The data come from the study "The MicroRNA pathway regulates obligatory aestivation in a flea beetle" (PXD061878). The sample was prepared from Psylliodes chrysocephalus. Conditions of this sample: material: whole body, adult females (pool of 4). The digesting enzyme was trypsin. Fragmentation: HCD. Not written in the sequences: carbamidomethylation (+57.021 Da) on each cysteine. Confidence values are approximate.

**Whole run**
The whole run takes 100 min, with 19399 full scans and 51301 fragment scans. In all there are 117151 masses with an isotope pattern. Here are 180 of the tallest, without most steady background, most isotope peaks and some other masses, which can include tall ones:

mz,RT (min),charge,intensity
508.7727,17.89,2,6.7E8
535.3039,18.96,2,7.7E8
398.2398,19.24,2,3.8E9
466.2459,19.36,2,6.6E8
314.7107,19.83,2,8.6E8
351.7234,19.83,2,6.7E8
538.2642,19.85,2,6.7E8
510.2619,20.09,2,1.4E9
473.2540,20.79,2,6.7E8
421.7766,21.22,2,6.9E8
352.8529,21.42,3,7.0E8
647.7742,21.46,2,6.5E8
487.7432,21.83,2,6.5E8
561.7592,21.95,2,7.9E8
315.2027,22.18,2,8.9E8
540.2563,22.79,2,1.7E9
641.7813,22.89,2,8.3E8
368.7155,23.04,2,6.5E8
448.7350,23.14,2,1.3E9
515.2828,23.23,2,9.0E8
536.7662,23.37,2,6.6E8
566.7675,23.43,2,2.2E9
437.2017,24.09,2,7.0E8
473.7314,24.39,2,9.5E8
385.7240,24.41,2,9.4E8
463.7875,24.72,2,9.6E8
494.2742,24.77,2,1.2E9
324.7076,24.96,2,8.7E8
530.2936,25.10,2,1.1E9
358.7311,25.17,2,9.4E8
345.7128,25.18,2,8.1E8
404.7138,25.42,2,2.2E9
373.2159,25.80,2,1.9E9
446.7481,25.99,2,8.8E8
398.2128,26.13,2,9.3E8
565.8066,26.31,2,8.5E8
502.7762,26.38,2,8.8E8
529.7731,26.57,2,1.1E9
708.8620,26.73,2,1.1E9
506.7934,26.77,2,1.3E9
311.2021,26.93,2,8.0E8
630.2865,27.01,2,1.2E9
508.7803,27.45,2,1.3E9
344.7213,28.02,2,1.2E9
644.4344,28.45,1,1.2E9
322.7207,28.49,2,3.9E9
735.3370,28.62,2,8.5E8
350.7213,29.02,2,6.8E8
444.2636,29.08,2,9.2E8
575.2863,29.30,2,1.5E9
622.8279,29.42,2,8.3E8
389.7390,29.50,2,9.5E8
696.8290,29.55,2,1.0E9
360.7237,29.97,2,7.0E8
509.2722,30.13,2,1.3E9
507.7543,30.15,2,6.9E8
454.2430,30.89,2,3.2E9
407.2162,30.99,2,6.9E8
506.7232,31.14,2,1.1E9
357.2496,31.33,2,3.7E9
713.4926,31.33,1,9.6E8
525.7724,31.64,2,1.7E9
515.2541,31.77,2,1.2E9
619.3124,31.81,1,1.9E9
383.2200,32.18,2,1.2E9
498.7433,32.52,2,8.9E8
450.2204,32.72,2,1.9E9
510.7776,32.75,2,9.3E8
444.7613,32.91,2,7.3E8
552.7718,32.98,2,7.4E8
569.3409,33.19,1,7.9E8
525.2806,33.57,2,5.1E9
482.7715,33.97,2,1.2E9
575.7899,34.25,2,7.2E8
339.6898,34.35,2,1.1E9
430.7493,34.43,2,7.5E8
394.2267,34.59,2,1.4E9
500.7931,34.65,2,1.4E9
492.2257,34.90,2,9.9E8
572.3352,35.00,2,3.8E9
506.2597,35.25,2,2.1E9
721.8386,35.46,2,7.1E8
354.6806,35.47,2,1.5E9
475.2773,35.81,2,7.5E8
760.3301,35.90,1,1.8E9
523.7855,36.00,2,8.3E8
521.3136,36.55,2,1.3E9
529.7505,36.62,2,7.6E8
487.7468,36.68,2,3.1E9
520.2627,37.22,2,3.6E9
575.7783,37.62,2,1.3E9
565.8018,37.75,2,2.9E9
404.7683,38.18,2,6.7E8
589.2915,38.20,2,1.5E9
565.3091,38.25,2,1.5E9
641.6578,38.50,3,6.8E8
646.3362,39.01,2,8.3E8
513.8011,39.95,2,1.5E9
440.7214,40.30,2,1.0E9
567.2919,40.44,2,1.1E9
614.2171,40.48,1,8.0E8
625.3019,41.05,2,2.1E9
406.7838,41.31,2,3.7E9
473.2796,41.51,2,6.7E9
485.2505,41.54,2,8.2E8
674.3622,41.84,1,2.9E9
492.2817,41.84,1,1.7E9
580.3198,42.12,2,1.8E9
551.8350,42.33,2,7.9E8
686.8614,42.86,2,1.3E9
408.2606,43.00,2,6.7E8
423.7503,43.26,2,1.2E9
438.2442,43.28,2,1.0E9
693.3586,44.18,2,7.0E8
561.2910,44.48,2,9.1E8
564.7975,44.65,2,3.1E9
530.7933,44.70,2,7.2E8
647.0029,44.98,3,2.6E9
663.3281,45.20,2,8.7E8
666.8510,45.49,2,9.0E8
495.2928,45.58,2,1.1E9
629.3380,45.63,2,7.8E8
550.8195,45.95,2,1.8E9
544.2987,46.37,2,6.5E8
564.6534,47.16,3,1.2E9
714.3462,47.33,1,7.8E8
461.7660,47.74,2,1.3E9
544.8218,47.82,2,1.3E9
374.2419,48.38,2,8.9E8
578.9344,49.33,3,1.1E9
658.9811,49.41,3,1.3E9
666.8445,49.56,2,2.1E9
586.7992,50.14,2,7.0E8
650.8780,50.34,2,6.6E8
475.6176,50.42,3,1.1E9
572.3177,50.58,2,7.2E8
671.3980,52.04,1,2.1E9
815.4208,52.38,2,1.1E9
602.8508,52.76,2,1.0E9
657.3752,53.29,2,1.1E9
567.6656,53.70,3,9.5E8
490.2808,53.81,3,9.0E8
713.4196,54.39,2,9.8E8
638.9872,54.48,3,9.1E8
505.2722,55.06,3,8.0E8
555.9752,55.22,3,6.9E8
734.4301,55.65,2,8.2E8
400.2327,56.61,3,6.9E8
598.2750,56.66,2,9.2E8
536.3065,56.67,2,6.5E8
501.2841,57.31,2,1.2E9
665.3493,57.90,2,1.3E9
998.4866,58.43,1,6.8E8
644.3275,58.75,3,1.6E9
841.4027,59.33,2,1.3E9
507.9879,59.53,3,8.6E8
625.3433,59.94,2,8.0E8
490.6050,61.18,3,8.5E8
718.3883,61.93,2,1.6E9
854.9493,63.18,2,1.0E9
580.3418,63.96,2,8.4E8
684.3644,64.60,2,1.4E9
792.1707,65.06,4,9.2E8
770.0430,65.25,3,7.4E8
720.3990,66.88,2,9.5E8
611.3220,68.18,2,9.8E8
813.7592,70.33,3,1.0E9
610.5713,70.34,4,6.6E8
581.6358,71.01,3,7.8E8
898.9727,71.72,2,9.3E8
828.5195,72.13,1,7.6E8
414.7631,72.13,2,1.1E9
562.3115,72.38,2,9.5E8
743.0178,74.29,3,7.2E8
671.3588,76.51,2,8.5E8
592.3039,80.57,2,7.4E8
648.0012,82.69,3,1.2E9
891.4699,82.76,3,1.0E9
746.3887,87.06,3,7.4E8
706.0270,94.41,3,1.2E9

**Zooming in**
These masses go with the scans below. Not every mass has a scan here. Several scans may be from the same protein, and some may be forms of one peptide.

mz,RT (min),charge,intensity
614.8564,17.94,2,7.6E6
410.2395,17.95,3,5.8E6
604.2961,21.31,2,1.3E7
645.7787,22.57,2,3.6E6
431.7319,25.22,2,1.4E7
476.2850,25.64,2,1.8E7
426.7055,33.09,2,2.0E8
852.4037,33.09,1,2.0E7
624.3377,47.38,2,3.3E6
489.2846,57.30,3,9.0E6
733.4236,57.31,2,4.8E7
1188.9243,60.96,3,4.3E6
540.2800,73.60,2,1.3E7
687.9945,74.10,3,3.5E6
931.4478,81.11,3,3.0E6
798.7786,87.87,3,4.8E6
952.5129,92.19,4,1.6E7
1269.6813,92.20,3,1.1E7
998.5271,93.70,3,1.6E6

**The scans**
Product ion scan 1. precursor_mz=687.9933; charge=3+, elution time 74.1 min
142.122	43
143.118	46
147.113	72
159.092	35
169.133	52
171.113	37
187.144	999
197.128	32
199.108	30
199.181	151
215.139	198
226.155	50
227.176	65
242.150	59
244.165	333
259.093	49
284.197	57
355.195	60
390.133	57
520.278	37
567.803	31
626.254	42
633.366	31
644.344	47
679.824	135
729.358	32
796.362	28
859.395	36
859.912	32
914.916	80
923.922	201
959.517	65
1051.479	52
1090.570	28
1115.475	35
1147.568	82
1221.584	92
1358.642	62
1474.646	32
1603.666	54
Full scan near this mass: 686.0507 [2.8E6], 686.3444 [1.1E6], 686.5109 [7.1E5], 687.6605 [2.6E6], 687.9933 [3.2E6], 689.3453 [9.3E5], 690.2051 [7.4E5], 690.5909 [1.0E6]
Putative IDs: {"TIEEMVHGICEELFEPK at M+1": 0.99}
Assigned peaks:
- internal-GI-CO, 143.12
- y1+, 147.11
- internal-GI, 171.11
- a2+, 187.14
- b2-H2O+, 197.13
- b2+, 215.14
- y2-H2O+, 226.16
- y2+, 244.17
- internal-EE, 259.09
- y3-H2O+, 355.20
- internal-EEM, 390.13
- y4+, 520.28
- y5+, 633.37
- y11++, 679.82
- y12++, 729.36
- y14++, 859.40
- y15-H2O++, 914.92
- y15++, 923.92
- y8+, 1051.48
- y10+, 1221.58
- y11+, 1358.64

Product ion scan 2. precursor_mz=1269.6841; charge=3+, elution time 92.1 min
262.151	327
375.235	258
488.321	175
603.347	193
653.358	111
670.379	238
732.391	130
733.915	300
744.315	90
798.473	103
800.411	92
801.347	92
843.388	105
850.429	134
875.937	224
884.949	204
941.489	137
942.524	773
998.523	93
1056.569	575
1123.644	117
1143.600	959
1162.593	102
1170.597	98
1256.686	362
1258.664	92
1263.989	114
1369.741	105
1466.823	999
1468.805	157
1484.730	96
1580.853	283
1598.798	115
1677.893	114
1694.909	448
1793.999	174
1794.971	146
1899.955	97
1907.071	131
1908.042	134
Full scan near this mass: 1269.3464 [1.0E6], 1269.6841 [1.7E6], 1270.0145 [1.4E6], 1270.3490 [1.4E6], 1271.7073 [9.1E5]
Putative IDs: {"SILENLKPLDSSWDTSILVNNPLLSNPLEDIISR at M+1": 0.99}
Assigned peaks:
- y2+, 262.15
- y3+, 375.24
- y4+, 488.32
- y5+, 603.35
- b6-NH3+, 653.36
- b6+, 670.38
- y6+, 732.39
- y13++, 733.92
- b7+, 798.47
- b15++, 850.43
- b16-H2O++, 884.95
- b17-H2O++, 941.49
- y8+, 942.52
- b18-NH3++, 998.52
- y9+, 1056.57
- b10+, 1123.64
- y10+, 1143.60
- b21++, 1170.60
- y11+, 1256.69
- y13+, 1466.82
- y14+, 1580.85
- b14+, 1598.80
- y15-NH3+, 1677.89
- y15+, 1694.91
- y16+, 1794.00
- b17+, 1899.96
- y17+, 1907.07

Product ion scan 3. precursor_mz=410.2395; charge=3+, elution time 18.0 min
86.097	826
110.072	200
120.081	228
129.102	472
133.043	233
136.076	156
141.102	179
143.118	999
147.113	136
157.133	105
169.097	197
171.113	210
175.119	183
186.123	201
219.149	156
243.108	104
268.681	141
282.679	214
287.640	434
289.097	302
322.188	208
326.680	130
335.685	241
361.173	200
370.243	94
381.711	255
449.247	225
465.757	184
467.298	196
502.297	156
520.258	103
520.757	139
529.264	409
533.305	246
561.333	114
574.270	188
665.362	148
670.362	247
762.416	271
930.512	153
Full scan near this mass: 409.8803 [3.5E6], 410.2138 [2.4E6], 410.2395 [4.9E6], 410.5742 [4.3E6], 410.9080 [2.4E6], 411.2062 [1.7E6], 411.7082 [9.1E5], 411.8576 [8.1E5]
Putative IDs: {"LGKPAPYNQIK": 0.99}
Assigned peaks:
- Imm-L/I, 86.10
- y1-H2O+, 129.10
- Imm-Y, 136.08
- b3-H2O++, 141.10
- a2+, 143.12
- y1+, 147.11
- internal-PA, 169.10
- b2+, 171.11
- internal-GK, 186.12
- internal-NQ, 243.11
- b6++, 282.68
- y3-H2O+, 370.24
- y6++, 381.71
- y8++, 465.76
- b5+, 467.30
- y4+, 502.30
- y5+, 665.36
- y6+, 762.42
- y8+, 930.51

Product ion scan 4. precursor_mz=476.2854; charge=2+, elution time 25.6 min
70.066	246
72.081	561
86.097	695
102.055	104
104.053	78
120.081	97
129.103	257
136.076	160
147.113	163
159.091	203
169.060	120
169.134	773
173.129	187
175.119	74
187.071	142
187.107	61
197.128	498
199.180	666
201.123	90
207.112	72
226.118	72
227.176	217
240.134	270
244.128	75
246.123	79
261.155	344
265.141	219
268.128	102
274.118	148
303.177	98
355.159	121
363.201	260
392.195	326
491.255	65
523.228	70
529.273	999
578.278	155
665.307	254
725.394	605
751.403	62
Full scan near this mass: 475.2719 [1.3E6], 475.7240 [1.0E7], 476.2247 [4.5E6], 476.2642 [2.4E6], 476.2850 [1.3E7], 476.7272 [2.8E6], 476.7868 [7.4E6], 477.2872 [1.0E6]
Putative IDs: {"ILPVPEQR": 0.90}
Assigned peaks:
- Imm-P, 70.07
- Imm-V, 72.08
- Imm-L/I, 86.10
- Imm-E, 102.06
- internal-PV-CO, 169.13
- y1+, 175.12
- internal-PV, 197.13
- a2+, 199.18
- b2+, 227.18
- y4++, 265.14
- y2+, 303.18
- internal-PEQ, 355.16
- y6++, 363.20
- y4+, 529.27
- y6+, 725.39

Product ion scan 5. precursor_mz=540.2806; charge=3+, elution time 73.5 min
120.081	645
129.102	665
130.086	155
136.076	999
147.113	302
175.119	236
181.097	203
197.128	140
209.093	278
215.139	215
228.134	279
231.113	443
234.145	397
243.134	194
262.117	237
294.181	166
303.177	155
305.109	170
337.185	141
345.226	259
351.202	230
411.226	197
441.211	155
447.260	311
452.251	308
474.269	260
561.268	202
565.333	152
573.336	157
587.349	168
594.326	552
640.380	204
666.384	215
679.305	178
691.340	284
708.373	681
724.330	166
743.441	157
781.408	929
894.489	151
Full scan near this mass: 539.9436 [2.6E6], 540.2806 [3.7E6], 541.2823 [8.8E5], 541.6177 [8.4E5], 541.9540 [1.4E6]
Putative IDs: {"IEGFNYIDTLTGFK at M+1": 0.99}
Assigned peaks:
- Imm-F, 120.08
- y1-H2O+, 129.10
- y1-NH3+, 130.09
- Imm-Y, 136.08
- y1+, 147.11
- a2+, 215.14
- b2+, 243.13
- internal-FN, 262.12
- y2+, 294.18
- y3+, 351.20
- y4+, 452.25
- b5+, 561.27
- y5+, 565.33
- y6+, 666.38
- b6+, 724.33
- y7+, 781.41
- y8+, 894.49

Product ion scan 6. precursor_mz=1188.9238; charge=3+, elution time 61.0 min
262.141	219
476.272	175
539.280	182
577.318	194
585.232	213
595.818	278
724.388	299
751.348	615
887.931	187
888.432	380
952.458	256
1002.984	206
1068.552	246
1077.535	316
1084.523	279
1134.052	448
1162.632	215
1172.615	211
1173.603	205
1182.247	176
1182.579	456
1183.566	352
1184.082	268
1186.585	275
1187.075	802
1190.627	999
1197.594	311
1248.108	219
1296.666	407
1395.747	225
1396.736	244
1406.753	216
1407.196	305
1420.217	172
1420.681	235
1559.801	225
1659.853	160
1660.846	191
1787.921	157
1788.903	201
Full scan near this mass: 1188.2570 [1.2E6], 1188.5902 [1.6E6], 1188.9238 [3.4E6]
Putative IDs: {"VHNERDPTKIPWGEDGATYVVESTGVFTTIDK at M+3": 0.90}
Assigned peaks:
- y2+, 262.14
- y4+, 476.27
- b9++, 539.28
- y5+, 577.32
- internal-PWGED, 585.23
- b10++, 595.82
- y6+, 724.39
- b6+, 751.35
- b15++, 887.93
- b15++ isotope, 888.43
- y10+, 1068.55
- b9+, 1077.54
- a10+, 1162.63
- b10-H2O+, 1172.62
- b10-NH3+, 1173.60
- precursor-NH3+++, 1182.25
- precursor-NH3+++ isotope, 1182.58
- y22++, 1186.59
- b10+, 1190.63
- y11+, 1197.59
- y12+, 1296.67
- y13+, 1395.75
- y17+, 1787.92

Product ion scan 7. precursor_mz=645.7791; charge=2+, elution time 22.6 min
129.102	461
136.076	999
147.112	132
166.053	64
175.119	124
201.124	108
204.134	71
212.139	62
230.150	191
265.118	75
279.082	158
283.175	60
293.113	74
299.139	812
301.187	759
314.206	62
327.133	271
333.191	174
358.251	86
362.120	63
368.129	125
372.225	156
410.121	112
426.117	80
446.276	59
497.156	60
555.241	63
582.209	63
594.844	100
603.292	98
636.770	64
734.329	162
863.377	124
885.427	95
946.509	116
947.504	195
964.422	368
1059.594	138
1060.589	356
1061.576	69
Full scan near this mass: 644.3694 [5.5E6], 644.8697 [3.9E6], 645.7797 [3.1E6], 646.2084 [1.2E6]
Putative IDs: {"YYTEMCAAPGK": 0.99}
Assigned peaks:
- y1-H2O+, 129.10
- Imm-Y, 136.08
- y1+, 147.11
- y2+, 204.13
- internal-YT, 265.12
- y3-H2O+, 283.18
- a2+, 299.14
- y3+, 301.19
- b2+, 327.13
- y4+, 372.23
- y10-H2O++, 555.24
- y6+, 603.29
- precursor-H2O++, 636.77
- y7+, 734.33
- y8+, 863.38
- y9+, 964.42

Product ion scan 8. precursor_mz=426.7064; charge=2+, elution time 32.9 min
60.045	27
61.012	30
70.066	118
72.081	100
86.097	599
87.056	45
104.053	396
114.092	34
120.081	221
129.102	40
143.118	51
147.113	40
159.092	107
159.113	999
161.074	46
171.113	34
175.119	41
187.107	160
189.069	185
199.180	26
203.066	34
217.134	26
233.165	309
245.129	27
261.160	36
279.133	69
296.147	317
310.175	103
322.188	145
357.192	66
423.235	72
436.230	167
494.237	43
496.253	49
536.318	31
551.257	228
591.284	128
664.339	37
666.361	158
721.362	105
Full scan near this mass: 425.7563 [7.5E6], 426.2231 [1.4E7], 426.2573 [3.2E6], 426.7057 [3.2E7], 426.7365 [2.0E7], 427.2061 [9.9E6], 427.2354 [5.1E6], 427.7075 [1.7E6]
Putative IDs: {"MGIN[Deamidated]GFGR": 0.99}
Assigned peaks:
- Imm-L/I, 86.10
- Imm-M, 104.05
- Imm-F, 120.08
- a2+, 161.07
- y1+, 175.12
- b2+, 189.07
- y4+, 436.23
- y5+, 551.26
- y6+, 664.34
- y7+, 721.36

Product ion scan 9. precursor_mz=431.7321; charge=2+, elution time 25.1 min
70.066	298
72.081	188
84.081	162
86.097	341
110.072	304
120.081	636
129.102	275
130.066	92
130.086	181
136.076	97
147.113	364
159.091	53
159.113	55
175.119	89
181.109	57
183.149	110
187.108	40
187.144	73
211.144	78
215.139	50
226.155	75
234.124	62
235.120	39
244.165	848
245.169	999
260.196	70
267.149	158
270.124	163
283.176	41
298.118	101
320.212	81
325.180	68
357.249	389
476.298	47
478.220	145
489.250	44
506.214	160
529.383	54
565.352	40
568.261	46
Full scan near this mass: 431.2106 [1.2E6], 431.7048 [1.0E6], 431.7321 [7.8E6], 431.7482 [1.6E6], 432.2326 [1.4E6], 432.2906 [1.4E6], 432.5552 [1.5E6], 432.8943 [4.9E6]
Putative IDs: {"[Gln->pyro-Glu]-QWAHPIK": 0.99}
Assigned peaks:
- Imm-P, 70.07
- Imm-K-NH3, 84.08
- Imm-L/I, 86.10
- Imm-H, 110.07
- y1-H2O+, 129.10
- y1-NH3+, 130.09
- y1+, 147.11
- Imm-W, 159.09
- y2+, 260.20
- a2+, 270.12
- y5++, 283.18
- b2+, 298.12
- y3+, 357.25
- y4-H2O+, 476.30
- a4+, 478.22
- b4+, 506.21

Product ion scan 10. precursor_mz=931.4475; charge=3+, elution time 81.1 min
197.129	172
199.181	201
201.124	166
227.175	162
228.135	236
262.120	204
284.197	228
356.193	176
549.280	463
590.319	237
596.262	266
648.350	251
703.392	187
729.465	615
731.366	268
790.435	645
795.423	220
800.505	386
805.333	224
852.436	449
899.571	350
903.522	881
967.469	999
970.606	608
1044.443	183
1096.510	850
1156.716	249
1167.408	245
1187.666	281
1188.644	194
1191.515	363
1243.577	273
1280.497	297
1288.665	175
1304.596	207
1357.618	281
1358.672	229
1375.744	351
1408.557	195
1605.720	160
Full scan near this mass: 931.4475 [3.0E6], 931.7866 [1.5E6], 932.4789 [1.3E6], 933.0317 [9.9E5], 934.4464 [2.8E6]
Putative IDs: {"AVLPVSSSSEMVTFNFEN[Deamidated]GFVCTLR": 0.90}
Assigned peaks:
- b3+, 284.20
- y4+, 549.28
- y5+, 648.35
- y6+, 795.42
- y7+, 852.44
- y8+, 967.47
- y9+, 1096.51
- y10+, 1243.58
- y11+, 1357.62

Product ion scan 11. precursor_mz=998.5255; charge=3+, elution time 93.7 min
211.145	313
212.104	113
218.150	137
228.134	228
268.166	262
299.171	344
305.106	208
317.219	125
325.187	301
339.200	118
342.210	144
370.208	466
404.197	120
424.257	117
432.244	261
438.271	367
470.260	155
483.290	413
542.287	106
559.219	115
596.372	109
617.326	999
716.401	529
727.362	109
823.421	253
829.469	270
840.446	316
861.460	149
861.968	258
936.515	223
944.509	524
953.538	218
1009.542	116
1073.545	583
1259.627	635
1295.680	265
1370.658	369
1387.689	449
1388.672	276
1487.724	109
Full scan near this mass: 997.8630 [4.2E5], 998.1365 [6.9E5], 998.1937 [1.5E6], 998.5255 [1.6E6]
Putative IDs: {"LANAILDEIVEGGPLVQWEDIVGQDVAK at M+2": 0.75, "LANAILDEIVEGGPLVQ[Deamidated]WEDIVGQDVAK at M+1": 0.20}
The 1 Da shift has two readings: isotope or deamidation.
Assigned peaks for the leading candidate:
- internal-PL, 211.15
- internal-GGP, 212.10
- y2+, 218.15
- internal-VQ, 228.13
- internal-GPL, 268.17
- b3+, 299.17
- y3+, 317.22
- internal-GGPL, 325.19
- b4+, 370.21
- y4+, 432.24
- internal-PLVQ, 438.27
- b5+, 483.29
- y5-H2O+, 542.29
- internal-QWED, 559.22
- b6+, 596.37
- y6+, 617.33
- y7+, 716.40
- b8-NH3+, 823.42
- y8+, 829.47
- b8+, 840.45
- b9-NH3+, 936.52
- y9+, 944.51
- b9+, 953.54
- y10+, 1073.55
- y11+, 1259.63
- b13+, 1295.68
- y12-NH3+, 1370.66
- y12+, 1387.69

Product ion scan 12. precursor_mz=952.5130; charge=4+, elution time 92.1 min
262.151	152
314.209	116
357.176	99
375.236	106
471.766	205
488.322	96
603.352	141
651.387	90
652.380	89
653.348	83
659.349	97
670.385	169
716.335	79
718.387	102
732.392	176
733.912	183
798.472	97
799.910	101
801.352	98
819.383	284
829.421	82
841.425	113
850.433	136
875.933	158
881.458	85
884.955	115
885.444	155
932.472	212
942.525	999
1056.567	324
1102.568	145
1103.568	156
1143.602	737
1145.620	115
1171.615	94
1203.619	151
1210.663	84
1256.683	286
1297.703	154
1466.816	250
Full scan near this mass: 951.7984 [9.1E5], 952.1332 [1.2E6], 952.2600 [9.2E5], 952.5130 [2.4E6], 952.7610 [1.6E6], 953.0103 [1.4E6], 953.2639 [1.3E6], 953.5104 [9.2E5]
Putative IDs: {"SILENLKPLDSSWDTSILVNNPLLSNPLEDIISR at M+1": 0.95}
Assigned peaks:
- y2+, 262.15
- b3+, 314.21
- internal-LEN, 357.18
- y3+, 375.24
- y8++, 471.77
- y4+, 488.32
- y5+, 603.35
- b6-NH3+, 653.35
- b6+, 670.39
- y6+, 732.39
- y13++, 733.91
- b7+, 798.47
- b14++, 799.91
- b15-H2O++, 841.43
- b15++, 850.43
- b16-H2O++, 884.96
- b16-NH3++, 885.44
- y8+, 942.53
- y9+, 1056.57
- y10+, 1143.60
- b11+, 1210.66
- y11+, 1256.68
- b12+, 1297.70
- y13+, 1466.82

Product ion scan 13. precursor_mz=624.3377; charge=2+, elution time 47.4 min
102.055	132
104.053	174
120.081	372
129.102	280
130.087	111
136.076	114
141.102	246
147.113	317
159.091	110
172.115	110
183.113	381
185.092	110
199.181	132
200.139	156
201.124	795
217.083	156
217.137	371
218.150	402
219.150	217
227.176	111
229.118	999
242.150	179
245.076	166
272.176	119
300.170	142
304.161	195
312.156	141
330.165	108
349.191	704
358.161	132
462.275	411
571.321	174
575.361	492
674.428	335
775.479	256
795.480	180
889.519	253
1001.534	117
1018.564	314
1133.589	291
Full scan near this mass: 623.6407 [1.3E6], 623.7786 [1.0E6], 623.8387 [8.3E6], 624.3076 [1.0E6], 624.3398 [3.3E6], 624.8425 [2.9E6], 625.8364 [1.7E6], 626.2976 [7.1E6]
Putative IDs: {"LDENTVLIMAK at M+1": 0.99}
Assigned peaks:
- Imm-E, 102.06
- Imm-M, 104.05
- y1-H2O+, 129.10
- y1-NH3+, 130.09
- y1+, 147.11
- internal-LI-CO, 199.18
- y2-H2O+, 200.14
- a2+, 201.12
- internal-DE-CO, 217.08
- y2+, 218.15
- internal-LI, 227.18
- b2+, 229.12
- internal-DE, 245.08
- a3+, 330.17
- y3+, 349.19
- b3+, 358.16
- y4+, 462.28
- y5+, 575.36
- y6+, 674.43
- y7+, 775.48
- y8+, 889.52
- y9-NH3+, 1001.53
- y9+, 1018.56
- y10+, 1133.59

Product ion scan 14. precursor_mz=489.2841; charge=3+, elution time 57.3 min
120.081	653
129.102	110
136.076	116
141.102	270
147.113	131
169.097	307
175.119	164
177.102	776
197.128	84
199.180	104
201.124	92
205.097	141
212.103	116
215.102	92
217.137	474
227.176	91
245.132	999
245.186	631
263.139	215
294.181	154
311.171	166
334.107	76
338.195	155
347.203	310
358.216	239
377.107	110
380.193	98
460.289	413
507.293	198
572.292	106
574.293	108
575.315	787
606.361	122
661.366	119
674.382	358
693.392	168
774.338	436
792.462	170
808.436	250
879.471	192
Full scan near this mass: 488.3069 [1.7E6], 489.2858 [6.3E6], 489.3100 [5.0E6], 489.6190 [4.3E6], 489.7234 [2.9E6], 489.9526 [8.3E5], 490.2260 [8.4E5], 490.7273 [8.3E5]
Putative IDs: {"VPVPNVSVVDLTAR": 0.99}
Assigned peaks:
- y1+, 175.12
- b2+, 197.13
- internal-PVP, 294.18
- internal-VPN, 311.17
- y3+, 347.20
- y4+, 460.29
- b5+, 507.29
- y5+, 575.32
- b6+, 606.36
- y6+, 674.38
- b7+, 693.39
- b8+, 792.46

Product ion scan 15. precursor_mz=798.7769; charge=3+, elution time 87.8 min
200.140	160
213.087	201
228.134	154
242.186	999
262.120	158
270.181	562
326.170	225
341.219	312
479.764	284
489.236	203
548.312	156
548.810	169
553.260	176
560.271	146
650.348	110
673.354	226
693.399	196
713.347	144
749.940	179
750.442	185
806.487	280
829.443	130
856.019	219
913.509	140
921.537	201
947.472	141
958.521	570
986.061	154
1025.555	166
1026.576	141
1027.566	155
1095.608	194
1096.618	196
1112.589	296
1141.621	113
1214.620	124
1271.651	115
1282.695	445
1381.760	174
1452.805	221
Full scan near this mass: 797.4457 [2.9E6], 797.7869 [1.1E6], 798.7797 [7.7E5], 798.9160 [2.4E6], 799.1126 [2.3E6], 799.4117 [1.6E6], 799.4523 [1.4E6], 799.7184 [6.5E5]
Putative IDs: {"[Gln->pyro-Glu]-QALQEMVILPSLRPELFTGLR": 0.90}
Assigned peaks:
- b5+, 553.26
- y12++, 693.40
- y13++, 749.94
- y13++ isotope, 750.44
- y14++, 806.49
- y15++, 856.02
- y16++, 921.54
- y17++, 986.06
- b18++, 1025.56

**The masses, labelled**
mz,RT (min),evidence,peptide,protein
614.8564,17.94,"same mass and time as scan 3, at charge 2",LGKPAPYNQIK,a variant or close relative of Glyceraldehyde-3-phosphate dehydrogenase (A0A9P0CV10)
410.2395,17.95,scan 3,LGKPAPYNQIK,a variant or close relative of Glyceraldehyde-3-phosphate dehydrogenase (A0A9P0CV10)
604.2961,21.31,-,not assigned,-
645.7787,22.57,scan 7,YYTEMCAAPGK,Phosphoglucomutase-2 (A0A9P0CMF2)
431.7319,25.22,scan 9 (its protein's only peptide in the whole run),[Gln->pyro-Glu]-QWAHPIK,V-type proton ATPase subunit (A0A9P0GJN0) (rests on one peptide)
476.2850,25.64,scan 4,ILPVPEQR,Phosphoglucomutase-2 (A0A9P0CMF2)
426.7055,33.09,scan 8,MGIN[Deamidated]GFGR,Glyceraldehyde-3-phosphate dehydrogenase (A0A9P0CV10)
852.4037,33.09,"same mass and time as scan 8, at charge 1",MGIN[Deamidated]GFGR,Glyceraldehyde-3-phosphate dehydrogenase (A0A9P0CV10)
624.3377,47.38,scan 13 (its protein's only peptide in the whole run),LDENTVLIMAK at M+1,V-type proton ATPase subunit (A0A9P0GJN0) (rests on one peptide)
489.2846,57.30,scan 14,VPVPNVSVVDLTAR,a variant or close relative of Glyceraldehyde-3-phosphate dehydrogenase (A0A9P0CV10)
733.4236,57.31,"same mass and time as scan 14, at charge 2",VPVPNVSVVDLTAR,a variant or close relative of Glyceraldehyde-3-phosphate dehydrogenase (A0A9P0CV10)
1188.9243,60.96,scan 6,VHNERDPTKIPWGEDGATYVVESTGVFTTIDK at M+3,Glyceraldehyde-3-phosphate dehydrogenase (A0A9P0CV10)
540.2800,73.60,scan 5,IEGFNYIDTLTGFK at M+1,Phosphoglucomutase-2 (A0A9P0CMF2)
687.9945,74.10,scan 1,TIEEMVHGICEELFEPK at M+1,Phosphoglucomutase-2 (A0A9P0CMF2)
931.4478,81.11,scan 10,AVLPVSSSSEMVTFNFEN[Deamidated]GFVCTLR,Phosphoglucomutase-2 (A0A9P0CMF2)
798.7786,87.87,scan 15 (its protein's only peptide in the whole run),[Gln->pyro-Glu]-QALQEMVILPSLRPELFTGLR,Spastin (A0A9P0GLX3) (rests on one peptide)
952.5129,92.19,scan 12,SILENLKPLDSSWDTSILVNNPLLSNPLEDIISR at M+1,Phosphoglucomutase-2 (A0A9P0CMF2)
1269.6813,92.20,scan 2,SILENLKPLDSSWDTSILVNNPLLSNPLEDIISR at M+1,Phosphoglucomutase-2 (A0A9P0CMF2)
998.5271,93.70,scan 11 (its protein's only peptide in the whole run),LANAILDEIVEGGPLVQWEDIVGQDVAK at M+2 (uncertain),Spastin (A0A9P0GLX3) (rests on one peptide)

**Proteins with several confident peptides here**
- Scans 1, 2, 4, 5, 7, 10 and 12: 6 peptides of Phosphoglucomutase-2 (PSYICH_LOCUS2845, A0A9P0CMF2). These scans cover residues 179-212, 260-267, 375-388, 521-545, 555-565 and 573-589 of its 599 residues.
- Scans 3, 6, 8 and 14: 4 peptides of Glyceraldehyde-3-phosphate dehydrogenase (PSYICH_LOCUS6819, A0A9P0CV10) or of its close relatives.
- Scans 9 and 13: 2 peptides of V-type proton ATPase subunit (PSYICH_LOCUS13725, A0A9P0GJN0). These scans cover residues 66-83 of its 85 residues.
- Scans 11 and 15: 2 peptides of Spastin (PSYICH_LOCUS14526, A0A9P0GLX3). These scans cover residues 333-381 of its 626 residues.